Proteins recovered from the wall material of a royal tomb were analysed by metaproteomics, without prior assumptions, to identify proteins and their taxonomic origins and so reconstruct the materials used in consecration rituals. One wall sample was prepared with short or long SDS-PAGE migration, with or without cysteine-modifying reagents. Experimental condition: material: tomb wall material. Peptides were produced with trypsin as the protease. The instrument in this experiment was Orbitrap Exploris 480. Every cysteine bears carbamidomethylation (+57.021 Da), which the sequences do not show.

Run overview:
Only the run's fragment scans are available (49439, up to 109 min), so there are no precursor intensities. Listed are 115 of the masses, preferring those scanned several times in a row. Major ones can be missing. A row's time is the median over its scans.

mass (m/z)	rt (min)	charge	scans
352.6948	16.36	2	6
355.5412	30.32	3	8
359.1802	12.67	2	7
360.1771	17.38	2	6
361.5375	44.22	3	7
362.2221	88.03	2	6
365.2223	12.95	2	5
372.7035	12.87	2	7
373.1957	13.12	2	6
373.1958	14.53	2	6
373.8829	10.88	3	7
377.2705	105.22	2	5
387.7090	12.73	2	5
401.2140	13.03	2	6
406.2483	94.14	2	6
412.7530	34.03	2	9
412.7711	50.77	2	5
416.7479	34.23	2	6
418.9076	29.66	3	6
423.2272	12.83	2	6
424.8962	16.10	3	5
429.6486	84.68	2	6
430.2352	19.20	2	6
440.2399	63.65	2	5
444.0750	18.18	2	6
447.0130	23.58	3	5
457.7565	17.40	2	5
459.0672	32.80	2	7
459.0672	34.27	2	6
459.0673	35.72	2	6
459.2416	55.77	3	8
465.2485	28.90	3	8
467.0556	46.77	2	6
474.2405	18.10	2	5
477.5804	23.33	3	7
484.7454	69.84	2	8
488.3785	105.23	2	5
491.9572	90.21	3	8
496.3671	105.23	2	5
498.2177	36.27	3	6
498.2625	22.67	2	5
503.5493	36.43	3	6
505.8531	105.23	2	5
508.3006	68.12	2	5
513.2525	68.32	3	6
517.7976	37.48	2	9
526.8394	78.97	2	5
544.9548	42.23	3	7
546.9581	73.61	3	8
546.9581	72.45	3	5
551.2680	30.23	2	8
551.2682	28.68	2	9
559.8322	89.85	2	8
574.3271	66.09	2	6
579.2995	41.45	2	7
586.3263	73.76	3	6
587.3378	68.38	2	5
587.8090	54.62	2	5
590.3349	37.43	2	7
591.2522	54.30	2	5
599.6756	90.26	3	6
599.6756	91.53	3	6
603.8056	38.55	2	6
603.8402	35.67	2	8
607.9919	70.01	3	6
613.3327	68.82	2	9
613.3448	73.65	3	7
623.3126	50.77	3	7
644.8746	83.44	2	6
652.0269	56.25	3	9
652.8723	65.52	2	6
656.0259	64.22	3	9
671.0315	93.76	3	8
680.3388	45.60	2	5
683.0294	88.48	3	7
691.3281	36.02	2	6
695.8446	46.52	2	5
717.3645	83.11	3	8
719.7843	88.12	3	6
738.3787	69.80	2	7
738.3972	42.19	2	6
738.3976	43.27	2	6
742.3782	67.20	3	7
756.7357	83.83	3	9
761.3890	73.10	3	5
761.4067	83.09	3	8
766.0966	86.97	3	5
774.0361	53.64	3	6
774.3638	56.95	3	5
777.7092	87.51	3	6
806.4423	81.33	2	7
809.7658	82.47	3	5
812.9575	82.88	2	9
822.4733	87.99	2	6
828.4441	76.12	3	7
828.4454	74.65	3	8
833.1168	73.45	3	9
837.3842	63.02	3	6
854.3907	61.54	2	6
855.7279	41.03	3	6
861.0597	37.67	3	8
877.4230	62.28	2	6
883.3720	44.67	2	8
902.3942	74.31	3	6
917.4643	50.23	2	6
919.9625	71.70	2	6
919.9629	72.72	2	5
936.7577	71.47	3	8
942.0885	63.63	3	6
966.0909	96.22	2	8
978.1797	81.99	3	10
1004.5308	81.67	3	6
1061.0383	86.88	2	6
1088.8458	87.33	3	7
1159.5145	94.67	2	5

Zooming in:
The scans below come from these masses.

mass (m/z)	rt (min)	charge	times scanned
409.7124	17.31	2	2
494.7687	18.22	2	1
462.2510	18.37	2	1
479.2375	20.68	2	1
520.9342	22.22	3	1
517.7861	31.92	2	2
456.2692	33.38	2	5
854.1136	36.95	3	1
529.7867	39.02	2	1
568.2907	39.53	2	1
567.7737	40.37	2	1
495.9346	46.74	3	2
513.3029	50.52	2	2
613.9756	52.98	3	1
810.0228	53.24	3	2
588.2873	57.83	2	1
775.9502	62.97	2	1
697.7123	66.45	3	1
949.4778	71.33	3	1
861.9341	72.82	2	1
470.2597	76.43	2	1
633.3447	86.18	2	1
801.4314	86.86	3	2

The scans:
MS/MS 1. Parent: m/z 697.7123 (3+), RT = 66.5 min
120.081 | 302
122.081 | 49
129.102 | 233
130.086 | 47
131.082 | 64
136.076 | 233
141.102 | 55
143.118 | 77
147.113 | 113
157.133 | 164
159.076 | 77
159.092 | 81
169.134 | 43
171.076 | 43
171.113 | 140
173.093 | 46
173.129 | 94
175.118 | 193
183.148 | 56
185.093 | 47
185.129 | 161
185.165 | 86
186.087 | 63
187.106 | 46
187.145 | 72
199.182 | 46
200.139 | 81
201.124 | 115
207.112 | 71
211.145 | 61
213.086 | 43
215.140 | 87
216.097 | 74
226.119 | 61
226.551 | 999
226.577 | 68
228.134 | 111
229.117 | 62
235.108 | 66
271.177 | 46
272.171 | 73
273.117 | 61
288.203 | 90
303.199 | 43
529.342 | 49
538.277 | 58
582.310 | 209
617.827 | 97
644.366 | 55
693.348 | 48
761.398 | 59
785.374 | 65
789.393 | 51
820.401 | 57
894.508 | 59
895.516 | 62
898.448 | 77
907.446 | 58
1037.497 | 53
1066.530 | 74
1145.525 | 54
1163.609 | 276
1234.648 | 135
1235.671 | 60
Ranking:
1) LASQGLSTVAPGDHLDQLIR (strong, 90%)
Ions assigned:
120.081 | 302 ?
122.081 | 49 ?
129.102 | 233 ?
130.086 | 47 ?
131.082 | 64 ?
136.076 | 233 ?
141.102 | 55 ?
143.118 | 77 ?
147.113 | 113 ?
157.133 | 164 a2
159.076 | 77 ?
159.092 | 81 ?
169.134 | 43 ?
171.076 | 43 ?
171.113 | 140 ?
173.093 | 46 ?
173.129 | 94 ?
175.118 | 193 y1
183.148 | 56 ?
185.093 | 47 ?
185.129 | 161 b2
185.165 | 86 ?
186.087 | 63 ?
187.106 | 46 ?
187.145 | 72 ?
199.182 | 46 ?
200.139 | 81 ?
201.124 | 115 ?
207.112 | 71 ?
211.145 | 61 ?
213.086 | 43 ?
215.140 | 87 ?
216.097 | 74 ?
226.119 | 61 int. APG
226.551 | 999 ?
226.577 | 68 ?
228.134 | 111 ?
229.117 | 62 ?
235.108 | 66 ?
271.177 | 46 y2-NH3
272.171 | 73 ?
273.117 | 61 int. SQG
288.203 | 90 y2
303.199 | 43 ?
529.342 | 49 y4
538.277 | 58 ?
582.310 | 209 y10²⁺
617.827 | 97 y11²⁺
644.366 | 55 y5
693.348 | 48 ?
761.398 | 59 y14²⁺
785.374 | 65 ?
789.393 | 51 ?
820.401 | 57 ?
894.508 | 59 y7
895.516 | 62 y7 iso1
898.448 | 77 ?
907.446 | 58 ?
1037.497 | 53 ?
1066.530 | 74 ?
1145.525 | 54 ?
1163.609 | 276 y10
1234.648 | 135 y11
1235.671 | 60 ?

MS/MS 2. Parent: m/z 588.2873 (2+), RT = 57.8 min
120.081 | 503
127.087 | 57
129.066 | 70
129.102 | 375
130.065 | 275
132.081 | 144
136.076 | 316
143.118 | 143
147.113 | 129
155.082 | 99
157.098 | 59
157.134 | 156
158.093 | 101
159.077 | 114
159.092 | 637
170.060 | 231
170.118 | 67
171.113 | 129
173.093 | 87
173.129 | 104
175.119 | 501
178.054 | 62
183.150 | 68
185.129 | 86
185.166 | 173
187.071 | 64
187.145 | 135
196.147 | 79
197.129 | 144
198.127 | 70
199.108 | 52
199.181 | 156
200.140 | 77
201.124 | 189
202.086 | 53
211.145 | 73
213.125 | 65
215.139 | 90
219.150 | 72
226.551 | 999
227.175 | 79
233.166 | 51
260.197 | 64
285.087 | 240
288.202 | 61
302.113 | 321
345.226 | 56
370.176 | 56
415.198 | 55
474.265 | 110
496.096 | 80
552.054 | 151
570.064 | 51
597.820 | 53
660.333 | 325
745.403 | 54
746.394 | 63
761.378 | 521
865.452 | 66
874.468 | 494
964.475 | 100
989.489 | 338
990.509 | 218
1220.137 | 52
Ranking:
1) WDLTADEIGR (very strong, 98%)
Ions assigned:
120.081 | 503 ?
127.087 | 57 ?
129.066 | 70 ?
129.102 | 375 ?
130.065 | 275 ?
132.081 | 144 ?
136.076 | 316 ?
143.118 | 143 ?
147.113 | 129 ?
155.082 | 99 ?
157.098 | 59 ?
157.134 | 156 ?
158.093 | 101 y1-NH3
159.077 | 114 ?
159.092 | 637 W immonium
170.060 | 231 ?
170.118 | 67 ?
171.113 | 129 ?
173.093 | 87 ?
173.129 | 104 ?
175.119 | 501 y1
178.054 | 62 ?
183.150 | 68 ?
185.129 | 86 ?
185.166 | 173 ?
187.071 | 64 ?
187.145 | 135 ?
196.147 | 79 ?
197.129 | 144 ?
198.127 | 70 ?
199.108 | 52 ?
199.181 | 156 ?
200.140 | 77 ?
201.124 | 189 ?
202.086 | 53 ?
211.145 | 73 ?
213.125 | 65 ?
215.139 | 90 ?
219.150 | 72 ?
226.551 | 999 ?
227.175 | 79 ?
233.166 | 51 ?
260.197 | 64 ?
285.087 | 240 ?
288.202 | 61 ?
302.113 | 321 b2
345.226 | 56 y3
370.176 | 56 ?
415.198 | 55 b3
474.265 | 110 y4
496.096 | 80 ?
552.054 | 151 ?
570.064 | 51 ?
597.820 | 53 ?
660.333 | 325 y6
745.403 | 54 ?
746.394 | 63 ?
761.378 | 521 y7
865.452 | 66 ?
874.468 | 494 y8
964.475 | 100 ?
989.489 | 338 y9
990.509 | 218 ?
1220.137 | 52 ?

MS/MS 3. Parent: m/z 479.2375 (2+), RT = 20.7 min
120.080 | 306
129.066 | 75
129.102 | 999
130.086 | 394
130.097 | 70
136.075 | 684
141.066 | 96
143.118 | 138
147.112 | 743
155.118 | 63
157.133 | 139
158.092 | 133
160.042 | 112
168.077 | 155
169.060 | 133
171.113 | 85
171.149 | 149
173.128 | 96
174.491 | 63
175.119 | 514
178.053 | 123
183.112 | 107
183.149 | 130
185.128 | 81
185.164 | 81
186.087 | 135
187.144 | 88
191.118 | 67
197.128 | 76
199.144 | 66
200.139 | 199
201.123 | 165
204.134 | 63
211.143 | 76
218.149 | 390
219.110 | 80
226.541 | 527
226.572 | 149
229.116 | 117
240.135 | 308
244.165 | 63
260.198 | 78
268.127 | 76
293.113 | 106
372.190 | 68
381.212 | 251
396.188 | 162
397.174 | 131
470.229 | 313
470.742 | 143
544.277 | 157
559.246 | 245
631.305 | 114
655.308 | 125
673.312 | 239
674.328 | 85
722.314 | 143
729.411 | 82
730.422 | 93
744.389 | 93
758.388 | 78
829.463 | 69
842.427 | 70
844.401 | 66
Ranking:
1) QGVEYYAK (very strong, 99%)
Ions assigned:
120.080 | 306 ?
129.066 | 75 ?
129.102 | 999 y1-H2O
130.086 | 394 y1-NH3
130.097 | 70 ?
136.075 | 684 Y immonium
141.066 | 96 ?
143.118 | 138 ?
147.112 | 743 y1
155.118 | 63 ?
157.133 | 139 ?
158.092 | 133 a2
160.042 | 112 ?
168.077 | 155 b2-H2O
169.060 | 133 b2-NH3
171.113 | 85 ?
171.149 | 149 ?
173.128 | 96 ?
174.491 | 63 ?
175.119 | 514 ?
178.053 | 123 ?
183.112 | 107 ?
183.149 | 130 ?
185.128 | 81 ?
185.164 | 81 ?
186.087 | 135 b2
187.144 | 88 ?
191.118 | 67 ?
197.128 | 76 ?
199.144 | 66 ?
200.139 | 199 y2-H2O
201.123 | 165 y2-NH3
204.134 | 63 ?
211.143 | 76 ?
218.149 | 390 y2
219.110 | 80 ?
226.541 | 527 ?
226.572 | 149 ?
229.116 | 117 int. VE
240.135 | 308 ?
244.165 | 63 ?
260.198 | 78 ?
268.127 | 76 b3-NH3
293.113 | 106 int. EY
372.190 | 68 ?
381.212 | 251 y3
396.188 | 162 b4-H2O
397.174 | 131 b4-NH3
470.229 | 313 precursor-H2O²⁺
470.742 | 143 ?
544.277 | 157 y4
559.246 | 245 b5-H2O
631.305 | 114 ?
655.308 | 125 y5-H2O
673.312 | 239 y5
674.328 | 85 ?
722.314 | 143 b6-H2O
729.411 | 82 ?
730.422 | 93 ?
744.389 | 93 ?
758.388 | 78 ?
829.463 | 69 ?
842.427 | 70 ?
844.401 | 66 ?

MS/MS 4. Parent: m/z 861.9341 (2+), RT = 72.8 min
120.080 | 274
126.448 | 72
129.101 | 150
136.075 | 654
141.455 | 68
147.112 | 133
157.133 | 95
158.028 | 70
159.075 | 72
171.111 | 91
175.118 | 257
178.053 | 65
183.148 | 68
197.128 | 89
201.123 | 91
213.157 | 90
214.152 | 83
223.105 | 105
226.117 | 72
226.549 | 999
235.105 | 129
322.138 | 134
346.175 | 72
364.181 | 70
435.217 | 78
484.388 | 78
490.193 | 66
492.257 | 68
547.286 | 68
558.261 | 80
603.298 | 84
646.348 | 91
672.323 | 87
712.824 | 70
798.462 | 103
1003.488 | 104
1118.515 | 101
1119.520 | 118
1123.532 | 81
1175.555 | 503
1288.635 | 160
Ranking:
1) LSYALGDEDLVEGVSR (very strong, 99%)
Ions assigned:
120.080 | 274 ?
126.448 | 72 ?
129.101 | 150 ?
136.075 | 654 Y immonium
141.455 | 68 ?
147.112 | 133 ?
157.133 | 95 ?
158.028 | 70 ?
159.075 | 72 ?
171.111 | 91 ?
175.118 | 257 y1
178.053 | 65 ?
183.148 | 68 ?
197.128 | 89 ?
201.123 | 91 b2
213.157 | 90 ?
214.152 | 83 ?
223.105 | 105 ?
226.117 | 72 ?
226.549 | 999 ?
235.105 | 129 ?
322.138 | 134 int. SYA
346.175 | 72 b3-H2O
364.181 | 70 b3
435.217 | 78 b4
484.388 | 78 ?
490.193 | 66 ?
492.257 | 68 ?
547.286 | 68 y5
558.261 | 80 ?
603.298 | 84 ?
646.348 | 91 y6
672.323 | 87 ?
712.824 | 70 ?
798.462 | 103 ?
1003.488 | 104 y9
1118.515 | 101 y10
1119.520 | 118 y10 iso1
1123.532 | 81 ?
1175.555 | 503 y11
1288.635 | 160 y12

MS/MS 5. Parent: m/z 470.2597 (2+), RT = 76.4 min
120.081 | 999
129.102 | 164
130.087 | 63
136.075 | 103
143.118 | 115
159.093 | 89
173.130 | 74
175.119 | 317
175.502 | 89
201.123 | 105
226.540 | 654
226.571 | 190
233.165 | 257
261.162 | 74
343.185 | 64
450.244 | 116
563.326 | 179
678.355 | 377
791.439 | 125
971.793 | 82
Ranking:
1) FLDLFQR picked at isotope +1 (very strong, 99%)
Ions assigned:
120.081 | 999 F immonium
129.102 | 164 ?
130.087 | 63 ?
136.075 | 103 ?
143.118 | 115 ?
159.093 | 89 ?
173.130 | 74 ?
175.119 | 317 y1
175.502 | 89 ?
201.123 | 105 ?
226.540 | 654 ?
226.571 | 190 ?
233.165 | 257 a2
261.162 | 74 b2
343.185 | 64 ?
450.244 | 116 y3
563.326 | 179 y4
678.355 | 377 y5
791.439 | 125 y6
971.793 | 82 ?

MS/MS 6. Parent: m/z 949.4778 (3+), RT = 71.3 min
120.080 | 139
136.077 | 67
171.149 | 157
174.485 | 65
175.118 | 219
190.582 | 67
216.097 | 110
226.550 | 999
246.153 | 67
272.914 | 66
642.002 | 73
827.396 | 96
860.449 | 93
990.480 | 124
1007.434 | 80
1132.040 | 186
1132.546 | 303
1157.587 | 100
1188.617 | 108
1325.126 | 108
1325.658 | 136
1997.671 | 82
Ranking: unknown

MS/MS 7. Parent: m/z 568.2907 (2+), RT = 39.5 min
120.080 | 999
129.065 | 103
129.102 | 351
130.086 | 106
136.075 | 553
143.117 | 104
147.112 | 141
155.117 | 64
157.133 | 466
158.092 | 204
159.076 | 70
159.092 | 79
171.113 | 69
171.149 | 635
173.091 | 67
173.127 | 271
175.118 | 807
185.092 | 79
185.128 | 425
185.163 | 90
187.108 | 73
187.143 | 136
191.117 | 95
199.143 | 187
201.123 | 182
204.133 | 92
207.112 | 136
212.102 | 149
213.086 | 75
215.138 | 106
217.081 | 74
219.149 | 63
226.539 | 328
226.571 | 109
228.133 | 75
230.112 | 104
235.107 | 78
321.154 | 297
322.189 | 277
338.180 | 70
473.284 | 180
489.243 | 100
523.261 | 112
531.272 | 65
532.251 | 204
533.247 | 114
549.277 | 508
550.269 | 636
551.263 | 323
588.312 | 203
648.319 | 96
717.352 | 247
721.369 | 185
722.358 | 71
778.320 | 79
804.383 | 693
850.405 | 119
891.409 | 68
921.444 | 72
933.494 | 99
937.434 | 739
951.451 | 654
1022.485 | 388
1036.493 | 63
Ranking:
1) VVSEGINDFR (very strong, 99%)
Ions assigned:
120.080 | 999 F immonium
129.065 | 103 ?
129.102 | 351 ?
130.086 | 106 ?
136.075 | 553 ?
143.117 | 104 ?
147.112 | 141 ?
155.117 | 64 ?
157.133 | 466 ?
158.092 | 204 y1-NH3
159.076 | 70 ?
159.092 | 79 ?
171.113 | 69 ?
171.149 | 635 a2
173.091 | 67 ?
173.127 | 271 ?
175.118 | 807 y1
185.092 | 79 ?
185.128 | 425 ?
185.163 | 90 ?
187.108 | 73 ?
187.143 | 136 ?
191.117 | 95 ?
199.143 | 187 b2
201.123 | 182 ?
204.133 | 92 ?
207.112 | 136 ?
212.102 | 149 ?
213.086 | 75 ?
215.138 | 106 ?
217.081 | 74 ?
219.149 | 63 ?
226.539 | 328 ?
226.571 | 109 ?
228.133 | 75 ?
230.112 | 104 ?
235.107 | 78 ?
321.154 | 297 ?
322.189 | 277 y2
338.180 | 70 ?
473.284 | 180 ?
489.243 | 100 ?
523.261 | 112 ?
531.272 | 65 ?
532.251 | 204 ?
533.247 | 114 y4-H2O
549.277 | 508 ?
550.269 | 636 ?
551.263 | 323 y4
588.312 | 203 ?
648.319 | 96 ?
717.352 | 247 ?
721.369 | 185 y6
722.358 | 71 ?
778.320 | 79 ?
804.383 | 693 ?
850.405 | 119 y7
891.409 | 68 ?
921.444 | 72 ?
933.494 | 99 ?
937.434 | 739 y8
951.451 | 654 ?
1022.485 | 388 ?
1036.493 | 63 y9

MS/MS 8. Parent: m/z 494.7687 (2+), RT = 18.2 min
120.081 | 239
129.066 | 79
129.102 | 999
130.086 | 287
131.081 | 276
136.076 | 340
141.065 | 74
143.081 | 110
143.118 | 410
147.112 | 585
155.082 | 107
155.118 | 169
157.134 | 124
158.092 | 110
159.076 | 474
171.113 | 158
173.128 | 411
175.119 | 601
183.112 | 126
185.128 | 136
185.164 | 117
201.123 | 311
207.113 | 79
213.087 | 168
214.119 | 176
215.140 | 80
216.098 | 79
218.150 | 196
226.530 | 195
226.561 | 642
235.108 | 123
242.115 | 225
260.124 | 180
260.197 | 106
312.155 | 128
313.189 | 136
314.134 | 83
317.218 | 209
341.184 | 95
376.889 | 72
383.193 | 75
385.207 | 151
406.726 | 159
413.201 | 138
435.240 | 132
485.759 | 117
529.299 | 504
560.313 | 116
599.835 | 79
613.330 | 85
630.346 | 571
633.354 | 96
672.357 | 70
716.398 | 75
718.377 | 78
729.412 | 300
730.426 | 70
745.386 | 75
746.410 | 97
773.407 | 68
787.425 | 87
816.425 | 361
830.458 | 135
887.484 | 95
Ranking:
1) TGTVTPDVAK (very strong, 99%)
Ions assigned:
120.081 | 239 ?
129.066 | 79 ?
129.102 | 999 y1-H2O
130.086 | 287 y1-NH3
131.081 | 276 a2
136.076 | 340 ?
141.065 | 74 b2-H2O
143.081 | 110 ?
143.118 | 410 ?
147.112 | 585 y1
155.082 | 107 ?
155.118 | 169 ?
157.134 | 124 ?
158.092 | 110 ?
159.076 | 474 b2
171.113 | 158 ?
173.128 | 411 ?
175.119 | 601 ?
183.112 | 126 ?
185.128 | 136 ?
185.164 | 117 ?
201.123 | 311 y2-NH3
207.113 | 79 ?
213.087 | 168 ?
214.119 | 176 ?
215.140 | 80 ?
216.098 | 79 ?
218.150 | 196 y2
226.530 | 195 ?
226.561 | 642 ?
235.108 | 123 ?
242.115 | 225 b3-H2O
260.124 | 180 b3
260.197 | 106 ?
312.155 | 128 int. PDV
313.189 | 136 ?
314.134 | 83 int. TPD
317.218 | 209 y3
341.184 | 95 b4-H2O
376.889 | 72 ?
383.193 | 75 int. PDVA
385.207 | 151 ?
406.726 | 159 y8-H2O²⁺
413.201 | 138 int. VTPD
435.240 | 132 y9-H2O²⁺
485.759 | 117 precursor-H2O²⁺
529.299 | 504 y5
560.313 | 116 ?
599.835 | 79 ?
613.330 | 85 ?
630.346 | 571 y6
633.354 | 96 ?
672.357 | 70 ?
716.398 | 75 ?
718.377 | 78 ?
729.412 | 300 y7
730.426 | 70 ?
745.386 | 75 ?
746.410 | 97 ?
773.407 | 68 ?
787.425 | 87 ?
816.425 | 361 ?
830.458 | 135 y8
887.484 | 95 y9

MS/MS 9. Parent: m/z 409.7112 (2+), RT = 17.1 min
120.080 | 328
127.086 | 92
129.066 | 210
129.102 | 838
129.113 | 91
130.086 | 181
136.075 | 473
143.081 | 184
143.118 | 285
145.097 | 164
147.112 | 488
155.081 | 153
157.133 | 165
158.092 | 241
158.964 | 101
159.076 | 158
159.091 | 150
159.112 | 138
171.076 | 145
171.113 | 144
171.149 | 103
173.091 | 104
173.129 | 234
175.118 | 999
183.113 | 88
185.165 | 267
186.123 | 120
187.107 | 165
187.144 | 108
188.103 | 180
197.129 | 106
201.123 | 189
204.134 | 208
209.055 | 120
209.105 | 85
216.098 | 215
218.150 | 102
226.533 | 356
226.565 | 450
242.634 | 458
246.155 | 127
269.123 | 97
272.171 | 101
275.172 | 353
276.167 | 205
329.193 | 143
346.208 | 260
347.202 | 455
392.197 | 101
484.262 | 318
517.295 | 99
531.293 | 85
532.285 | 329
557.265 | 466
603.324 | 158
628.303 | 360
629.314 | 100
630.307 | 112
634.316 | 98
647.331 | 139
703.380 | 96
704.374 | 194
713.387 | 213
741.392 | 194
Ranking:
1) NTAWAAGK (very strong, 99%)
Ions assigned:
120.080 | 328 ?
127.086 | 92 ?
129.066 | 210 ?
129.102 | 838 y1-H2O
129.113 | 91 ?
130.086 | 181 y1-NH3
136.075 | 473 ?
143.081 | 184 ?
143.118 | 285 ?
145.097 | 164 ?
147.112 | 488 y1
155.081 | 153 ?
157.133 | 165 ?
158.092 | 241 ?
158.964 | 101 ?
159.076 | 158 ?
159.091 | 150 W immonium
159.112 | 138 ?
171.076 | 145 ?
171.113 | 144 ?
171.149 | 103 ?
173.091 | 104 ?
173.129 | 234 ?
175.118 | 999 ?
183.113 | 88 ?
185.165 | 267 ?
186.123 | 120 y2-H2O
187.107 | 165 y2-NH3
187.144 | 108 ?
188.103 | 180 a2
197.129 | 106 ?
201.123 | 189 ?
204.134 | 208 y2
209.055 | 120 ?
209.105 | 85 ?
216.098 | 215 b2
218.150 | 102 ?
226.533 | 356 ?
226.565 | 450 ?
242.634 | 458 ?
246.155 | 127 ?
269.123 | 97 b3-H2O
272.171 | 101 ?
275.172 | 353 y3
276.167 | 205 ?
329.193 | 143 ?
346.208 | 260 y4
347.202 | 455 ?
392.197 | 101 ?
484.262 | 318 ?
517.295 | 99 ?
531.293 | 85 ?
532.285 | 329 y5
557.265 | 466 ?
603.324 | 158 y6
628.303 | 360 ?
629.314 | 100 ?
630.307 | 112 ?
634.316 | 98 ?
647.331 | 139 ?
703.380 | 96 ?
704.374 | 194 y7
713.387 | 213 ?
741.392 | 194 ?

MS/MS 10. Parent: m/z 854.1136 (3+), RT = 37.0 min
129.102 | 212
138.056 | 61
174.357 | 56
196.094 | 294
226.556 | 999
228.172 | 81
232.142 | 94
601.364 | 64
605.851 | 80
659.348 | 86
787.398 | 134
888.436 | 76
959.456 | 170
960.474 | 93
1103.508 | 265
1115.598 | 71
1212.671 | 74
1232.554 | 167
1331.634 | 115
Ranking:
1) KVVITKDETTIVEGSGDQGQIEGR picked at isotope +1 (strong, 90%)
Ions assigned:
129.102 | 212 ?
138.056 | 61 ?
174.357 | 56 ?
196.094 | 294 ?
226.556 | 999 ?
228.172 | 81 b2
232.142 | 94 y2
601.364 | 64 ?
605.851 | 80 b11-H2O²⁺
659.348 | 86 y6
787.398 | 134 y7
888.436 | 76 y17²⁺
959.456 | 170 y9
960.474 | 93 ?
1103.508 | 265 y11
1115.598 | 71 ?
1212.671 | 74 ?
1232.554 | 167 y12
1331.634 | 115 y13

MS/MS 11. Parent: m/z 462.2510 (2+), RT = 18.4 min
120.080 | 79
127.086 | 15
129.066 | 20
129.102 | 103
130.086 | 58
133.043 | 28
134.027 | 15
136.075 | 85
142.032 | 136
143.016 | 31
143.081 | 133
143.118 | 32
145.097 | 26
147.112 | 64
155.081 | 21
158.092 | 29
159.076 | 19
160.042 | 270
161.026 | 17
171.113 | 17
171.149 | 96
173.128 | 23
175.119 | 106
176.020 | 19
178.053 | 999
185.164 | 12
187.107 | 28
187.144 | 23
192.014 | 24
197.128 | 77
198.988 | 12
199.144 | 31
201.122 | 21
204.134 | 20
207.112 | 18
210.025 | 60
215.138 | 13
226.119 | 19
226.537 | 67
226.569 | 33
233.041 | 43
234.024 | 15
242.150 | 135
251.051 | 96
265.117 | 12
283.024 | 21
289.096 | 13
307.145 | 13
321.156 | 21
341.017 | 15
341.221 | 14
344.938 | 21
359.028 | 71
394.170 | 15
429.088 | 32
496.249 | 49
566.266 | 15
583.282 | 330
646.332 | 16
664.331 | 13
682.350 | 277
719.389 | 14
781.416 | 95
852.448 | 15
Ranking:
1) AAVVSGTYR (very strong, 99%)
Ions assigned:
120.080 | 79 ?
127.086 | 15 ?
129.066 | 20 ?
129.102 | 103 ?
130.086 | 58 ?
133.043 | 28 ?
134.027 | 15 ?
136.075 | 85 Y immonium
142.032 | 136 ?
143.016 | 31 ?
143.081 | 133 b2
143.118 | 32 ?
145.097 | 26 ?
147.112 | 64 ?
155.081 | 21 ?
158.092 | 29 y1-NH3
159.076 | 19 ?
160.042 | 270 ?
161.026 | 17 ?
171.113 | 17 ?
171.149 | 96 ?
173.128 | 23 ?
175.119 | 106 y1
176.020 | 19 ?
178.053 | 999 ?
185.164 | 12 ?
187.107 | 28 ?
187.144 | 23 ?
192.014 | 24 ?
197.128 | 77 ?
198.988 | 12 ?
199.144 | 31 ?
201.122 | 21 ?
204.134 | 20 ?
207.112 | 18 ?
210.025 | 60 ?
215.138 | 13 ?
226.119 | 19 ?
226.537 | 67 ?
226.569 | 33 ?
233.041 | 43 ?
234.024 | 15 ?
242.150 | 135 b3
251.051 | 96 ?
265.117 | 12 ?
283.024 | 21 ?
289.096 | 13 ?
307.145 | 13 ?
321.156 | 21 y2-NH3
341.017 | 15 ?
341.221 | 14 b4
344.938 | 21 ?
359.028 | 71 ?
394.170 | 15 ?
429.088 | 32 ?
496.249 | 49 y4
566.266 | 15 y5-NH3
583.282 | 330 y5
646.332 | 16 ?
664.331 | 13 y6-H2O
682.350 | 277 y6
719.389 | 14 ?
781.416 | 95 y7
852.448 | 15 y8

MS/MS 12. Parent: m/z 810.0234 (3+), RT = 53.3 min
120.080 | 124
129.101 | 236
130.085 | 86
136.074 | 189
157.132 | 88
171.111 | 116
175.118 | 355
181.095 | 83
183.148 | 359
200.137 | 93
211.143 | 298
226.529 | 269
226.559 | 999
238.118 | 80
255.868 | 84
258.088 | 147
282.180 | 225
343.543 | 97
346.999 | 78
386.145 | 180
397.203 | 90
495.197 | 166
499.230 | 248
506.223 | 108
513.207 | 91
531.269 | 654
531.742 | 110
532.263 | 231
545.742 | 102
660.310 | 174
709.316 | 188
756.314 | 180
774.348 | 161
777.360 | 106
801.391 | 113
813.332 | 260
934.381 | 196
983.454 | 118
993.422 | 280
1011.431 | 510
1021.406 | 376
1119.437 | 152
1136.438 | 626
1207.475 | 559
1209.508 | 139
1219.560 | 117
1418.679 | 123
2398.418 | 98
Ranking:
1) LPCQPCGPTPLAN(deam)SCNEPCVR (very strong, 99%)
Ions assigned:
120.080 | 124 ?
129.101 | 236 ?
130.085 | 86 ?
136.074 | 189 ?
157.132 | 88 ?
171.111 | 116 ?
175.118 | 355 y1
181.095 | 83 ?
183.148 | 359 a2
200.137 | 93 ?
211.143 | 298 b2
226.529 | 269 ?
226.559 | 999 ?
238.118 | 80 ?
255.868 | 84 ?
258.088 | 147 int. PC
282.180 | 225 int. PLA
343.543 | 97 ?
346.999 | 78 ?
386.145 | 180 int. PCQ
397.203 | 90 int. PLAN(deam)
495.197 | 166 ?
499.230 | 248 b4
506.223 | 108 ?
513.207 | 91 int. PCGPT
531.269 | 654 y4
531.742 | 110 ?
532.263 | 231 ?
545.742 | 102 ?
660.310 | 174 y5
709.316 | 188 y12²⁺
756.314 | 180 b6
774.348 | 161 y6
777.360 | 106 ?
801.391 | 113 ?
813.332 | 260 b7
934.381 | 196 y7
983.454 | 118 ?
993.422 | 280 b9-H2O
1011.431 | 510 b9
1021.406 | 376 y8
1119.437 | 152 ?
1136.438 | 626 y9
1207.475 | 559 y10
1209.508 | 139 ?
1219.560 | 117 ?
1418.679 | 123 ?
2398.418 | 98 ?

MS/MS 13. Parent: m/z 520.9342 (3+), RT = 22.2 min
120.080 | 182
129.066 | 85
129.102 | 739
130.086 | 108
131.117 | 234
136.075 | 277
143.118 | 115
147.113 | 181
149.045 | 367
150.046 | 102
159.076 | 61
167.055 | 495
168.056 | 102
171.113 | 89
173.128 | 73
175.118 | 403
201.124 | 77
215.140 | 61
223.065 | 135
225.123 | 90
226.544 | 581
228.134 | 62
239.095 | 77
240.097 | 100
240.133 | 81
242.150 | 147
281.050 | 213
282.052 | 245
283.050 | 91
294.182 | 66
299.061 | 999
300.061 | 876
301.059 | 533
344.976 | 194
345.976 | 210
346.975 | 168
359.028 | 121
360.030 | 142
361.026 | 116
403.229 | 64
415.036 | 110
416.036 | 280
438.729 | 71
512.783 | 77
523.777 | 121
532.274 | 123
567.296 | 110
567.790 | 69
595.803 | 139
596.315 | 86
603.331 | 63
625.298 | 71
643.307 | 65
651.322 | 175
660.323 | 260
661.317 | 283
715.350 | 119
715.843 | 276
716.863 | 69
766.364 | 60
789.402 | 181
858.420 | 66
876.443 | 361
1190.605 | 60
Ranking:
1) IQEGSGLSKEEIDR (very strong, 99%)
Ions assigned:
120.080 | 182 ?
129.066 | 85 ?
129.102 | 739 ?
130.086 | 108 ?
131.117 | 234 ?
136.075 | 277 ?
143.118 | 115 ?
147.113 | 181 ?
149.045 | 367 ?
150.046 | 102 ?
159.076 | 61 ?
167.055 | 495 ?
168.056 | 102 ?
171.113 | 89 ?
173.128 | 73 ?
175.118 | 403 y1
201.124 | 77 ?
215.140 | 61 ?
223.065 | 135 ?
225.123 | 90 b2-NH3
226.544 | 581 ?
228.134 | 62 ?
239.095 | 77 ?
240.097 | 100 ?
240.133 | 81 ?
242.150 | 147 b2
281.050 | 213 ?
282.052 | 245 ?
283.050 | 91 ?
294.182 | 66 ?
299.061 | 999 ?
300.061 | 876 ?
301.059 | 533 ?
344.976 | 194 ?
345.976 | 210 ?
346.975 | 168 ?
359.028 | 121 ?
360.030 | 142 ?
361.026 | 116 ?
403.229 | 64 y3
415.036 | 110 ?
416.036 | 280 ?
438.729 | 71 y7²⁺
512.783 | 77 ?
523.777 | 121 y9²⁺
532.274 | 123 y4
567.296 | 110 y10²⁺
567.790 | 69 ?
595.803 | 139 y11²⁺
596.315 | 86 ?
603.331 | 63 ?
625.298 | 71 ?
643.307 | 65 y5-H2O
651.322 | 175 y12-H2O²⁺
660.323 | 260 y12²⁺
661.317 | 283 y5
715.350 | 119 y13-H2O²⁺
715.843 | 276 y13-NH3²⁺
716.863 | 69 ?
766.364 | 60 ?
789.402 | 181 y6
858.420 | 66 y7-H2O
876.443 | 361 y7
1190.605 | 60 y11

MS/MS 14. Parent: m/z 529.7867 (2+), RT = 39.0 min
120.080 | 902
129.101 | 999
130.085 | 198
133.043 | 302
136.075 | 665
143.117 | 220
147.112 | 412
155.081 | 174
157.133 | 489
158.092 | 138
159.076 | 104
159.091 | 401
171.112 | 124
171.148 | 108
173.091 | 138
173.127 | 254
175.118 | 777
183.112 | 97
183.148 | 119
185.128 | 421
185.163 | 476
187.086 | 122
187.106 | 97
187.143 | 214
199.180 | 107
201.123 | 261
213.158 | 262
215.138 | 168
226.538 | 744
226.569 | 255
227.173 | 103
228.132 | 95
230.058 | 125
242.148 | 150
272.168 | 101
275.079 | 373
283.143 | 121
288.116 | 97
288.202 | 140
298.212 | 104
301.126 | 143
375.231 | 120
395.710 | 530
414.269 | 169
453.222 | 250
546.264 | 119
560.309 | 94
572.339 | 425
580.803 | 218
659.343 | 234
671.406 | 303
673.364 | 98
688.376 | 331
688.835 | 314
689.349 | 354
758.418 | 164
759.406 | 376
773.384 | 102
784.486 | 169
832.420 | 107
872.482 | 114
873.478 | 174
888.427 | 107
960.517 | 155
Ranking:
1) CNLVSAGPLK (strong, 90%)
Ions assigned:
120.080 | 902 ?
129.101 | 999 y1-H2O
130.085 | 198 y1-NH3
133.043 | 302 a1
136.075 | 665 ?
143.117 | 220 ?
147.112 | 412 y1
155.081 | 174 ?
157.133 | 489 ?
158.092 | 138 ?
159.076 | 104 ?
159.091 | 401 ?
171.112 | 124 ?
171.148 | 108 ?
173.091 | 138 ?
173.127 | 254 ?
175.118 | 777 ?
183.112 | 97 ?
183.148 | 119 ?
185.128 | 421 ?
185.163 | 476 ?
187.086 | 122 ?
187.106 | 97 ?
187.143 | 214 ?
199.180 | 107 ?
201.123 | 261 ?
213.158 | 262 ?
215.138 | 168 ?
226.538 | 744 ?
226.569 | 255 ?
227.173 | 103 ?
228.132 | 95 ?
230.058 | 125 ?
242.148 | 150 ?
272.168 | 101 ?
275.079 | 373 b2
283.143 | 121 ?
288.116 | 97 ?
288.202 | 140 ?
298.212 | 104 ?
301.126 | 143 ?
375.231 | 120 ?
395.710 | 530 ?
414.269 | 169 y4
453.222 | 250 ?
546.264 | 119 ?
560.309 | 94 ?
572.339 | 425 y6
580.803 | 218 ?
659.343 | 234 ?
671.406 | 303 y7
673.364 | 98 ?
688.376 | 331 ?
688.835 | 314 ?
689.349 | 354 ?
758.418 | 164 ?
759.406 | 376 ?
773.384 | 102 ?
784.486 | 169 y8
832.420 | 107 ?
872.482 | 114 ?
873.478 | 174 ?
888.427 | 107 ?
960.517 | 155 ?

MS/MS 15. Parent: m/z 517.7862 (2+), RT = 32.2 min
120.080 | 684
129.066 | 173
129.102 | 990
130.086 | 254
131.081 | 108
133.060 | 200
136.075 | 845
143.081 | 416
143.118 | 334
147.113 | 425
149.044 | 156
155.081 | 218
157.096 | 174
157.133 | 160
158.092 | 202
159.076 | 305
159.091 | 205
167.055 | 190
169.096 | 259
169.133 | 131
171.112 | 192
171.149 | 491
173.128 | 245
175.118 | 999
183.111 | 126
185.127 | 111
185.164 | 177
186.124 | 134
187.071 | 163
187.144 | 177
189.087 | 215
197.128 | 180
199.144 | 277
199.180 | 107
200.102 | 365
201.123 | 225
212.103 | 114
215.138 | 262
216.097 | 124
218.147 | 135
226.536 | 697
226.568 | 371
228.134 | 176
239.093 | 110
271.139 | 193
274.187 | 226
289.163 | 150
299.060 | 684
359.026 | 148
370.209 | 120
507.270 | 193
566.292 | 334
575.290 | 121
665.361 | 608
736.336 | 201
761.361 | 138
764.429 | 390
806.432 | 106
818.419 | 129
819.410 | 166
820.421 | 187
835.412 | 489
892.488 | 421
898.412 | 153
Ranking:
1) AAGAVVYEVR (very strong, 99%)
Ions assigned:
120.080 | 684 ?
129.066 | 173 ?
129.102 | 990 ?
130.086 | 254 ?
131.081 | 108 ?
133.060 | 200 ?
136.075 | 845 Y immonium
143.081 | 416 b2
143.118 | 334 ?
147.113 | 425 ?
149.044 | 156 ?
155.081 | 218 ?
157.096 | 174 ?
157.133 | 160 ?
158.092 | 202 y1-NH3
159.076 | 305 ?
159.091 | 205 ?
167.055 | 190 ?
169.096 | 259 ?
169.133 | 131 ?
171.112 | 192 ?
171.149 | 491 ?
173.128 | 245 ?
175.118 | 999 y1
183.111 | 126 ?
185.127 | 111 ?
185.164 | 177 ?
186.124 | 134 ?
187.071 | 163 ?
187.144 | 177 ?
189.087 | 215 ?
197.128 | 180 ?
199.144 | 277 ?
199.180 | 107 ?
200.102 | 365 b3
201.123 | 225 ?
212.103 | 114 ?
215.138 | 262 ?
216.097 | 124 ?
218.147 | 135 ?
226.536 | 697 ?
226.568 | 371 ?
228.134 | 176 int. GAV
239.093 | 110 ?
271.139 | 193 b4
274.187 | 226 y2
289.163 | 150 ?
299.060 | 684 ?
359.026 | 148 ?
370.209 | 120 b5
507.270 | 193 ?
566.292 | 334 y4
575.290 | 121 ?
665.361 | 608 y5
736.336 | 201 ?
761.361 | 138 ?
764.429 | 390 y6
806.432 | 106 ?
818.419 | 129 ?
819.410 | 166 ?
820.421 | 187 ?
835.412 | 489 ?
892.488 | 421 y8
898.412 | 153 ?

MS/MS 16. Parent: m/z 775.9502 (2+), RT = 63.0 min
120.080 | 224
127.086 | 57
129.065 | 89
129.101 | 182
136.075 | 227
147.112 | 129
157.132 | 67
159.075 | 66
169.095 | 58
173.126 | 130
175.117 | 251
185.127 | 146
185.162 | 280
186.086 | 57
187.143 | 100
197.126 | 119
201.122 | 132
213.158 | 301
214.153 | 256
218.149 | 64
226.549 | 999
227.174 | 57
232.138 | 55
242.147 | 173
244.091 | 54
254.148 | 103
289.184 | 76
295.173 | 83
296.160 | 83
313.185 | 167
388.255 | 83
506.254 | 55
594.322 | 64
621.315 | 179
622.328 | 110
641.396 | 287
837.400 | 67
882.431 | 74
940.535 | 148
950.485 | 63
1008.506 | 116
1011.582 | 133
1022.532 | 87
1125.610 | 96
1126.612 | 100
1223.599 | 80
Ranking: unassigned

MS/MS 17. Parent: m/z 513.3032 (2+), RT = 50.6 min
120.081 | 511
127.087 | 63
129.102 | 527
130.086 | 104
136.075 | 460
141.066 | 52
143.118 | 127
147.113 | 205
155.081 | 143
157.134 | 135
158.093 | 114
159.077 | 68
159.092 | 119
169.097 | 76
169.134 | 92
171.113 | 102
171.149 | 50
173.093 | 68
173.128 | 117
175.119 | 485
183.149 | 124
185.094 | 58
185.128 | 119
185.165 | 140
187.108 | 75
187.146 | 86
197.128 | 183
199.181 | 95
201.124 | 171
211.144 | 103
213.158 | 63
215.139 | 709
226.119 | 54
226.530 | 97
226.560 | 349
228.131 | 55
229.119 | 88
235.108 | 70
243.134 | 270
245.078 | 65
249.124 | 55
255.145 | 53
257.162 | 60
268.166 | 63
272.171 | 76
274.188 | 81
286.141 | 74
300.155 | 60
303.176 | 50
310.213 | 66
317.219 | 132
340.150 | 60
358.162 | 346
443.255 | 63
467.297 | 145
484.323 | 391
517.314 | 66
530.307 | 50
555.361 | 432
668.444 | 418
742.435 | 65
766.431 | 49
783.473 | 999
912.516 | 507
Ranking:
1) IEDIAPIVR (very strong, 99%)
Ions assigned:
120.081 | 511 ?
127.087 | 63 ?
129.102 | 527 ?
130.086 | 104 ?
136.075 | 460 ?
141.066 | 52 ?
143.118 | 127 ?
147.113 | 205 ?
155.081 | 143 ?
157.134 | 135 int. IA-CO
158.093 | 114 y1-NH3
159.077 | 68 ?
159.092 | 119 ?
169.097 | 76 int. AP
169.134 | 92 ?
171.113 | 102 ?
171.149 | 50 ?
173.093 | 68 ?
173.128 | 117 ?
175.119 | 485 y1
183.149 | 124 int. PI-CO
185.094 | 58 ?
185.128 | 119 int. IA
185.165 | 140 int. IV-CO
187.108 | 75 ?
187.146 | 86 ?
197.128 | 183 ?
199.181 | 95 ?
201.124 | 171 int. DI-CO
211.144 | 103 int. PI
213.158 | 63 int. IV
215.139 | 709 a2
226.119 | 54 ?
226.530 | 97 ?
226.560 | 349 ?
228.131 | 55 ?
229.119 | 88 int. DI
235.108 | 70 ?
243.134 | 270 b2
245.078 | 65 int. ED
249.124 | 55 ?
255.145 | 53 ?
257.162 | 60 y2-NH3
268.166 | 63 ?
272.171 | 76 ?
274.188 | 81 y2
286.141 | 74 ?
300.155 | 60 int. DIA
303.176 | 50 ?
310.213 | 66 int. PIV
317.219 | 132 ?
340.150 | 60 b3-H2O
358.162 | 346 b3
443.255 | 63 ?
467.297 | 145 y4-NH3
484.323 | 391 y4
517.314 | 66 ?
530.307 | 50 ?
555.361 | 432 y5
668.444 | 418 y6
742.435 | 65 ?
766.431 | 49 ?
783.473 | 999 y7
912.516 | 507 y8

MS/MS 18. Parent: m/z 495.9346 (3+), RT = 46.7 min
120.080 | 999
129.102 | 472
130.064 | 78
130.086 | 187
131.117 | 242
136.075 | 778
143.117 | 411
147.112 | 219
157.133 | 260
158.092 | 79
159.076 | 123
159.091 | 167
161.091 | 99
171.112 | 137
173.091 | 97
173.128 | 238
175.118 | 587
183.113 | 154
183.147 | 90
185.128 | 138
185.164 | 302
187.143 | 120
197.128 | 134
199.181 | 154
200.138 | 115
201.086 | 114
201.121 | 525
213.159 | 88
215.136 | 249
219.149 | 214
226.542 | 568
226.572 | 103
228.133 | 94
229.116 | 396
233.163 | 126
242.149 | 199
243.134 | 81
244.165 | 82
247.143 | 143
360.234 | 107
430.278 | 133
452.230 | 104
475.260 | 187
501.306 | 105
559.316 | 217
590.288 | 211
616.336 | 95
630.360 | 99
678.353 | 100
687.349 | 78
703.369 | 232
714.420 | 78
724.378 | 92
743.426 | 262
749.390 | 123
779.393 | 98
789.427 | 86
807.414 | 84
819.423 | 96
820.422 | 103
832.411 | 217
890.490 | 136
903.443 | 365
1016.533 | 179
Ranking:
1) IQVEIAEIDDRGK (very strong, 99%)
Ions assigned:
120.080 | 999 ?
129.102 | 472 y1-H2O
130.064 | 78 ?
130.086 | 187 y1-NH3
131.117 | 242 ?
136.075 | 778 ?
143.117 | 411 ?
147.112 | 219 y1
157.133 | 260 ?
158.092 | 79 ?
159.076 | 123 ?
159.091 | 167 ?
161.091 | 99 ?
171.112 | 137 ?
173.091 | 97 ?
173.128 | 238 ?
175.118 | 587 ?
183.113 | 154 ?
183.147 | 90 ?
185.128 | 138 ?
185.164 | 302 ?
187.143 | 120 ?
197.128 | 134 ?
199.181 | 154 ?
200.138 | 115 ?
201.086 | 114 ?
201.121 | 525 ?
213.159 | 88 ?
215.136 | 249 ?
219.149 | 214 ?
226.542 | 568 ?
226.572 | 103 ?
228.133 | 94 ?
229.116 | 396 ?
233.163 | 126 ?
242.149 | 199 b2
243.134 | 81 ?
244.165 | 82 ?
247.143 | 143 ?
360.234 | 107 y3
430.278 | 133 ?
452.230 | 104 y8²⁺
475.260 | 187 y4
501.306 | 105 ?
559.316 | 217 ?
590.288 | 211 y5
616.336 | 95 ?
630.360 | 99 ?
678.353 | 100 ?
687.349 | 78 ?
703.369 | 232 y6
714.420 | 78 ?
724.378 | 92 ?
743.426 | 262 ?
749.390 | 123 ?
779.393 | 98 ?
789.427 | 86 ?
807.414 | 84 ?
819.423 | 96 ?
820.422 | 103 ?
832.411 | 217 y7
890.490 | 136 ?
903.443 | 365 y8
1016.533 | 179 y9

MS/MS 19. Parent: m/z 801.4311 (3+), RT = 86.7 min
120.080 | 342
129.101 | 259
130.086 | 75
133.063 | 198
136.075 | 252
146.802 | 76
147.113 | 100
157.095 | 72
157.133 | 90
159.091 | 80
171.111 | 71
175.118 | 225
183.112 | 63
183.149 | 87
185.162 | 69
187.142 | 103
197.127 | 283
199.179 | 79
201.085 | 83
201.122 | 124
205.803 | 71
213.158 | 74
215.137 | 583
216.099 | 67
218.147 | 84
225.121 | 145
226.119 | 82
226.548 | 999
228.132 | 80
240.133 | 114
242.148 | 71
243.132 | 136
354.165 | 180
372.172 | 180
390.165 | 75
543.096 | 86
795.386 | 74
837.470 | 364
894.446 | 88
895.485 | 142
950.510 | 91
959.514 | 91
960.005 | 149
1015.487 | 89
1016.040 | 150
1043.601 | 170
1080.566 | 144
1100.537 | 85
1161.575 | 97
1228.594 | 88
Ranking: none found

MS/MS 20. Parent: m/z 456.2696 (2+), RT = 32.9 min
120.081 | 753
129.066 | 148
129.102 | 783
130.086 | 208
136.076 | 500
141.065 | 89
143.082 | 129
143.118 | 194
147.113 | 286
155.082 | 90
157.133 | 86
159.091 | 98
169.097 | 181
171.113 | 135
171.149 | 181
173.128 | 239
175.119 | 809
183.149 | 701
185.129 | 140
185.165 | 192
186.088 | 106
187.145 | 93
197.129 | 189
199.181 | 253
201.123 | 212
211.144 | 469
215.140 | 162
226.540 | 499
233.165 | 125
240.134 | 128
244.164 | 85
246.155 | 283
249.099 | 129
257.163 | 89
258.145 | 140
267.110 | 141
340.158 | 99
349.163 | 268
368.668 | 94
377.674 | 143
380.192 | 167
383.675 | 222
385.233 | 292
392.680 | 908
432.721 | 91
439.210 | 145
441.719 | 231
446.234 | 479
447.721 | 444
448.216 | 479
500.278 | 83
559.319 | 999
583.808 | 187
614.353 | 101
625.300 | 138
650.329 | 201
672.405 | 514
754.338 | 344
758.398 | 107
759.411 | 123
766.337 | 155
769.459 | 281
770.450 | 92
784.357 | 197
Ranking:
1) APALLEAAR (strong, 85%)
Ions assigned:
120.081 | 753 ?
129.066 | 148 ?
129.102 | 783 ?
130.086 | 208 ?
136.076 | 500 ?
141.065 | 89 ?
143.082 | 129 ?
143.118 | 194 ?
147.113 | 286 ?
155.082 | 90 ?
157.133 | 86 ?
159.091 | 98 ?
169.097 | 181 b2
171.113 | 135 ?
171.149 | 181 ?
173.128 | 239 ?
175.119 | 809 y1
183.149 | 701 ?
185.129 | 140 ?
185.165 | 192 ?
186.088 | 106 ?
187.145 | 93 ?
197.129 | 189 ?
199.181 | 253 ?
201.123 | 212 ?
211.144 | 469 ?
215.140 | 162 ?
226.540 | 499 ?
233.165 | 125 ?
240.134 | 128 b3
244.164 | 85 ?
246.155 | 283 y2
249.099 | 129 ?
257.163 | 89 ?
258.145 | 140 ?
267.110 | 141 ?
340.158 | 99 ?
349.163 | 268 ?
368.668 | 94 ?
377.674 | 143 ?
380.192 | 167 ?
383.675 | 222 ?
385.233 | 292 ?
392.680 | 908 ?
432.721 | 91 ?
439.210 | 145 ?
441.719 | 231 ?
446.234 | 479 y4
447.721 | 444 ?
448.216 | 479 ?
500.278 | 83 ?
559.319 | 999 y5
583.808 | 187 ?
614.353 | 101 ?
625.300 | 138 ?
650.329 | 201 ?
672.405 | 514 y6
754.338 | 344 ?
758.398 | 107 ?
759.411 | 123 ?
766.337 | 155 ?
769.459 | 281 ?
770.450 | 92 ?
784.357 | 197 ?

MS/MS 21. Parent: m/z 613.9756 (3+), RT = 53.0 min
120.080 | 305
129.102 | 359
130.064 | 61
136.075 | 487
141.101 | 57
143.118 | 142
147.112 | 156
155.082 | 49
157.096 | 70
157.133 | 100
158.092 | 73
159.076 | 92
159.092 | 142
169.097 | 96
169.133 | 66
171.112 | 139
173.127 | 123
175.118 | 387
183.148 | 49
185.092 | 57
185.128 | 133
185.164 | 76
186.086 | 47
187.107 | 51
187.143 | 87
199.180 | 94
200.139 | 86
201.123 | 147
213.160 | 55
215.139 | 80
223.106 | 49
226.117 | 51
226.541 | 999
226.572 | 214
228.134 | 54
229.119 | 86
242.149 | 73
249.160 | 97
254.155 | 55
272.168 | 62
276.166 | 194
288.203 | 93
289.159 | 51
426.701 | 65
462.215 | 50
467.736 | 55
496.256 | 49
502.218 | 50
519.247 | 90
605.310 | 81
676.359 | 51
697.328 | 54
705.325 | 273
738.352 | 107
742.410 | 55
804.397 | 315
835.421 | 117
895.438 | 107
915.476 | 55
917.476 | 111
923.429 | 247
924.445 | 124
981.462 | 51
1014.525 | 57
Ranking:
1) TGRPYYNAIVWQDTR (very strong, 99%)
Ions assigned:
120.080 | 305 ?
129.102 | 359 ?
130.064 | 61 ?
136.075 | 487 Y immonium
141.101 | 57 ?
143.118 | 142 ?
147.112 | 156 ?
155.082 | 49 ?
157.096 | 70 ?
157.133 | 100 ?
158.092 | 73 b3²⁺
159.076 | 92 b2
159.092 | 142 W immonium
169.097 | 96 ?
169.133 | 66 ?
171.112 | 139 ?
173.127 | 123 ?
175.118 | 387 y1
183.148 | 49 ?
185.092 | 57 ?
185.128 | 133 ?
185.164 | 76 ?
186.086 | 47 ?
187.107 | 51 ?
187.143 | 87 ?
199.180 | 94 ?
200.139 | 86 ?
201.123 | 147 ?
213.160 | 55 ?
215.139 | 80 ?
223.106 | 49 ?
226.117 | 51 ?
226.541 | 999 ?
226.572 | 214 ?
228.134 | 54 ?
229.119 | 86 ?
242.149 | 73 ?
249.160 | 97 ?
254.155 | 55 ?
272.168 | 62 ?
276.166 | 194 y2
288.203 | 93 ?
289.159 | 51 ?
426.701 | 65 b7²⁺
462.215 | 50 b8²⁺
467.736 | 55 ?
496.256 | 49 ?
502.218 | 50 y4-NH3
519.247 | 90 y4
605.310 | 81 ?
676.359 | 51 ?
697.328 | 54 ?
705.325 | 273 y5
738.352 | 107 b6
742.410 | 55 ?
804.397 | 315 y6
835.421 | 117 ?
895.438 | 107 a8
915.476 | 55 ?
917.476 | 111 y7
923.429 | 247 b8
924.445 | 124 ?
981.462 | 51 ?
1014.525 | 57 ?

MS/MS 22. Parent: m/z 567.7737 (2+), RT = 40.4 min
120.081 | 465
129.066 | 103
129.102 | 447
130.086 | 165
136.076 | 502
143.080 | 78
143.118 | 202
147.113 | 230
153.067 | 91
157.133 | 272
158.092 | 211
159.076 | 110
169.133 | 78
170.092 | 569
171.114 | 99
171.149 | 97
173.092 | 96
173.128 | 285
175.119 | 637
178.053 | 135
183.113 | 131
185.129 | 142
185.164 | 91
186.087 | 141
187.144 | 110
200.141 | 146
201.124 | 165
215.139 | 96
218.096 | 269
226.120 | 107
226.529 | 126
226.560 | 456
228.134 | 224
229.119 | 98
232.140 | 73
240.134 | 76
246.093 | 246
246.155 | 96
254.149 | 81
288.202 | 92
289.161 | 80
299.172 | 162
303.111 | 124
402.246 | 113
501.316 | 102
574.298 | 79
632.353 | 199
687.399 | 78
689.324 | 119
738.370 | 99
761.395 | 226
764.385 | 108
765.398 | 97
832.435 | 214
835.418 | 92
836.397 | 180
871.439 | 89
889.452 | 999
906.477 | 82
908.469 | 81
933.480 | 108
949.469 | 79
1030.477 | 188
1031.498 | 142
Ranking:
1) NMGAEMVINR (very strong, 99%)
Ions assigned:
120.081 | 465 ?
129.066 | 103 ?
129.102 | 447 ?
130.086 | 165 ?
136.076 | 502 ?
143.080 | 78 ?
143.118 | 202 ?
147.113 | 230 ?
153.067 | 91 ?
157.133 | 272 ?
158.092 | 211 y1-NH3
159.076 | 110 ?
169.133 | 78 ?
170.092 | 569 ?
171.114 | 99 ?
171.149 | 97 ?
173.092 | 96 ?
173.128 | 285 ?
175.119 | 637 y1
178.053 | 135 ?
183.113 | 131 ?
185.129 | 142 ?
185.164 | 91 ?
186.087 | 141 ?
187.144 | 110 ?
200.141 | 146 ?
201.124 | 165 ?
215.139 | 96 ?
218.096 | 269 a2
226.120 | 107 ?
226.529 | 126 ?
226.560 | 456 ?
228.134 | 224 ?
229.119 | 98 ?
232.140 | 73 ?
240.134 | 76 ?
246.093 | 246 b2
246.155 | 96 ?
254.149 | 81 ?
288.202 | 92 ?
289.161 | 80 y2
299.172 | 162 ?
303.111 | 124 b3
402.246 | 113 y3
501.316 | 102 y4
574.298 | 79 ?
632.353 | 199 y5
687.399 | 78 ?
689.324 | 119 ?
738.370 | 99 ?
761.395 | 226 y6
764.385 | 108 ?
765.398 | 97 ?
832.435 | 214 y7
835.418 | 92 ?
836.397 | 180 ?
871.439 | 89 y8-H2O
889.452 | 999 y8
906.477 | 82 ?
908.469 | 81 ?
933.480 | 108 ?
949.469 | 79 ?
1030.477 | 188 ?
1031.498 | 142 ?

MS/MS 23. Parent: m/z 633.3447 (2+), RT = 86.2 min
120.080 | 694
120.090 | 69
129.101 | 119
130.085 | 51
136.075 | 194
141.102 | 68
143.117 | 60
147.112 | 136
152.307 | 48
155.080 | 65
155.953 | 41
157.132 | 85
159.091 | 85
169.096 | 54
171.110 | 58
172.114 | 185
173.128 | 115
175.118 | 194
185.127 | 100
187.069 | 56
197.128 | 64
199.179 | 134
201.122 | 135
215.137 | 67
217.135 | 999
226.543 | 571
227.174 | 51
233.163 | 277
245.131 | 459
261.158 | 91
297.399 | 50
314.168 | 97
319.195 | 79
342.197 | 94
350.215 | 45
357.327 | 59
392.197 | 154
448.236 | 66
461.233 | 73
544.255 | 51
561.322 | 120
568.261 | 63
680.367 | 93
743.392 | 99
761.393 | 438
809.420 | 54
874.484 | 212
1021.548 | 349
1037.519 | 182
Ranking:
1) MLFIEALETAK (very strong, 99%)
Ions assigned:
120.080 | 694 F immonium
120.090 | 69 ?
129.101 | 119 y1-H2O
130.085 | 51 y1-NH3
136.075 | 194 ?
141.102 | 68 ?
143.117 | 60 ?
147.112 | 136 y1
152.307 | 48 ?
155.080 | 65 ?
155.953 | 41 ?
157.132 | 85 int. AL-CO
159.091 | 85 ?
169.096 | 54 ?
171.110 | 58 ?
172.114 | 185 ?
173.128 | 115 ?
175.118 | 194 ?
185.127 | 100 int. AL
187.069 | 56 ?
197.128 | 64 ?
199.179 | 134 ?
201.122 | 135 y2-NH3
215.137 | 67 ?
217.135 | 999 a2
226.543 | 571 ?
227.174 | 51 ?
233.163 | 277 int. LF-CO
245.131 | 459 b2
261.158 | 91 int. LF
297.399 | 50 ?
314.168 | 97 int. IEA
319.195 | 79 y3
342.197 | 94 ?
350.215 | 45 ?
357.327 | 59 ?
392.197 | 154 b3
448.236 | 66 y4
461.233 | 73 int. FIEA
544.255 | 51 ?
561.322 | 120 y5
568.261 | 63 ?
680.367 | 93 ?
743.392 | 99 y7-H2O
761.393 | 438 y7
809.420 | 54 ?
874.484 | 212 y8
1021.548 | 349 y9
1037.519 | 182 ?

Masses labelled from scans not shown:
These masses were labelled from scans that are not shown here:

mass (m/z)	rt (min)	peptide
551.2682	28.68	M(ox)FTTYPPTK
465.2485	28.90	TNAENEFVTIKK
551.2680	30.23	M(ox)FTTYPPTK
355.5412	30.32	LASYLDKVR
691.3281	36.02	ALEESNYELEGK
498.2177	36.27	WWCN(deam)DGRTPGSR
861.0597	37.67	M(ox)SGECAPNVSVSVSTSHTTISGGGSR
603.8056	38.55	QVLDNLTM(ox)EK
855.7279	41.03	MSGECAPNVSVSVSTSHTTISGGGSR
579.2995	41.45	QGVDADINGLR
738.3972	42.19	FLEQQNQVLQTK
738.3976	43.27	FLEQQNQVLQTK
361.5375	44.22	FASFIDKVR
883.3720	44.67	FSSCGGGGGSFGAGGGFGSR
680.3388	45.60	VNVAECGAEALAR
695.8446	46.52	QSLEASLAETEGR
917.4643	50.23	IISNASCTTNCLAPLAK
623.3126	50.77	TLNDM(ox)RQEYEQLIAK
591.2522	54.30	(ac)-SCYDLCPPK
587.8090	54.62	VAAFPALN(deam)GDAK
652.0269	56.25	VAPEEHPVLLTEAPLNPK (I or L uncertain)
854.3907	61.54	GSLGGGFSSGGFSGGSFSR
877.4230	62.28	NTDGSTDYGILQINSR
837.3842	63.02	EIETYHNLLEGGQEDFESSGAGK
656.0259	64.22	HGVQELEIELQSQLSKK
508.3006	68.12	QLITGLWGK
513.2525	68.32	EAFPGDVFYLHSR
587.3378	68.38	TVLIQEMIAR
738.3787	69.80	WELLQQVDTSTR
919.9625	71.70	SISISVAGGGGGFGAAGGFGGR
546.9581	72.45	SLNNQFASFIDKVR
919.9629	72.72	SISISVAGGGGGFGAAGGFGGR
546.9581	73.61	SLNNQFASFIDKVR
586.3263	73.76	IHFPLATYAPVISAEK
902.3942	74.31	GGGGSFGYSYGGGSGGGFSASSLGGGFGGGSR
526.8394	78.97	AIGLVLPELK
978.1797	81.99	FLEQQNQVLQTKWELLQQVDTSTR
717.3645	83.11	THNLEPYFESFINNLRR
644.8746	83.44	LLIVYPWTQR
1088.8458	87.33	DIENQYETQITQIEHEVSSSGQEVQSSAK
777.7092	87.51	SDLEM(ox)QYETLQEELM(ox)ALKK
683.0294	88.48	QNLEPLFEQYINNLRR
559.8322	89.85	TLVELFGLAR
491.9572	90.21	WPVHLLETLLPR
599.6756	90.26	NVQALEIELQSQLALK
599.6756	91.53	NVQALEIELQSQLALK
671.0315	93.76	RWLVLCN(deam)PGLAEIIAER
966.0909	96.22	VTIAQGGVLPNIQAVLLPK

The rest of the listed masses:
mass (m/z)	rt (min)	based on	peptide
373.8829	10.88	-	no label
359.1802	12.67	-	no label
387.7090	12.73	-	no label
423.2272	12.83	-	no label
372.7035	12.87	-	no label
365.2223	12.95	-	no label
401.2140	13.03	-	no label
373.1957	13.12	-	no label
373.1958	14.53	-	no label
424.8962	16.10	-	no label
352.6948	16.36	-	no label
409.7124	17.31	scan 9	NTAWAAGK
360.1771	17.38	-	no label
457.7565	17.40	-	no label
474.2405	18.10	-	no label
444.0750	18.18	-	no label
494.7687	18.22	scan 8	TGTVTPDVAK
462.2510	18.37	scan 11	AAVVSGTYR
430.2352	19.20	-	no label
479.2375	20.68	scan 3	QGVEYYAK
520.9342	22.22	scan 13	IQEGSGLSKEEIDR
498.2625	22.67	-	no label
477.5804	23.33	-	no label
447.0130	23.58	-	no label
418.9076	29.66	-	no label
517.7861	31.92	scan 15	AAGAVVYEVR
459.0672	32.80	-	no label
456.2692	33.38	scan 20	APALLEAAR
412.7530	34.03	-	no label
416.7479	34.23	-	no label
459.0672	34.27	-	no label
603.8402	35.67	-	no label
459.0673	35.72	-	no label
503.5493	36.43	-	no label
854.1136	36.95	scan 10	KVVITKDETTIVEGSGDQGQIEGR picked at isotope +1
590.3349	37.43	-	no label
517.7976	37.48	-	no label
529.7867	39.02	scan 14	CNLVSAGPLK
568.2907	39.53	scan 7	VVSEGINDFR
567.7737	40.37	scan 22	NMGAEMVINR
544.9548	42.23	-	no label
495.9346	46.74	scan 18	IQVEIAEIDDRGK
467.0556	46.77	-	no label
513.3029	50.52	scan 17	IEDIAPIVR
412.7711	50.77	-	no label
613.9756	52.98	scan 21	TGRPYYNAIVWQDTR
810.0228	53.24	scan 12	LPCQPCGPTPLAN(deam)SCNEPCVR
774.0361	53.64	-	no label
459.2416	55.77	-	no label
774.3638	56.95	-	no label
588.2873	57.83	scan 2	WDLTADEIGR
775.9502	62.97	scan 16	no label
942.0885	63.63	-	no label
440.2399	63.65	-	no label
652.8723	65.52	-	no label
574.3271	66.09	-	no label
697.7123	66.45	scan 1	LASQGLSTVAPGDHLDQLIR
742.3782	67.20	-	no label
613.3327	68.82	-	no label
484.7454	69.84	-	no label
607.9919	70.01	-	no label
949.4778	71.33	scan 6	no label
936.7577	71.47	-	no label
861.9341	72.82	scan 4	LSYALGDEDLVEGVSR
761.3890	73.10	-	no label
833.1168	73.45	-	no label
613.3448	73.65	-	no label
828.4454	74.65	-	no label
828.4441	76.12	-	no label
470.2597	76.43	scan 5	FLDLFQR picked at isotope +1
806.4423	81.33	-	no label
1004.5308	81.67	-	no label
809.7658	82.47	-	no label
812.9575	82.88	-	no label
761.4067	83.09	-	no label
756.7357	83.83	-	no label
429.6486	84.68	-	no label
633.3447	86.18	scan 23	MLFIEALETAK
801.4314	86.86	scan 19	no label
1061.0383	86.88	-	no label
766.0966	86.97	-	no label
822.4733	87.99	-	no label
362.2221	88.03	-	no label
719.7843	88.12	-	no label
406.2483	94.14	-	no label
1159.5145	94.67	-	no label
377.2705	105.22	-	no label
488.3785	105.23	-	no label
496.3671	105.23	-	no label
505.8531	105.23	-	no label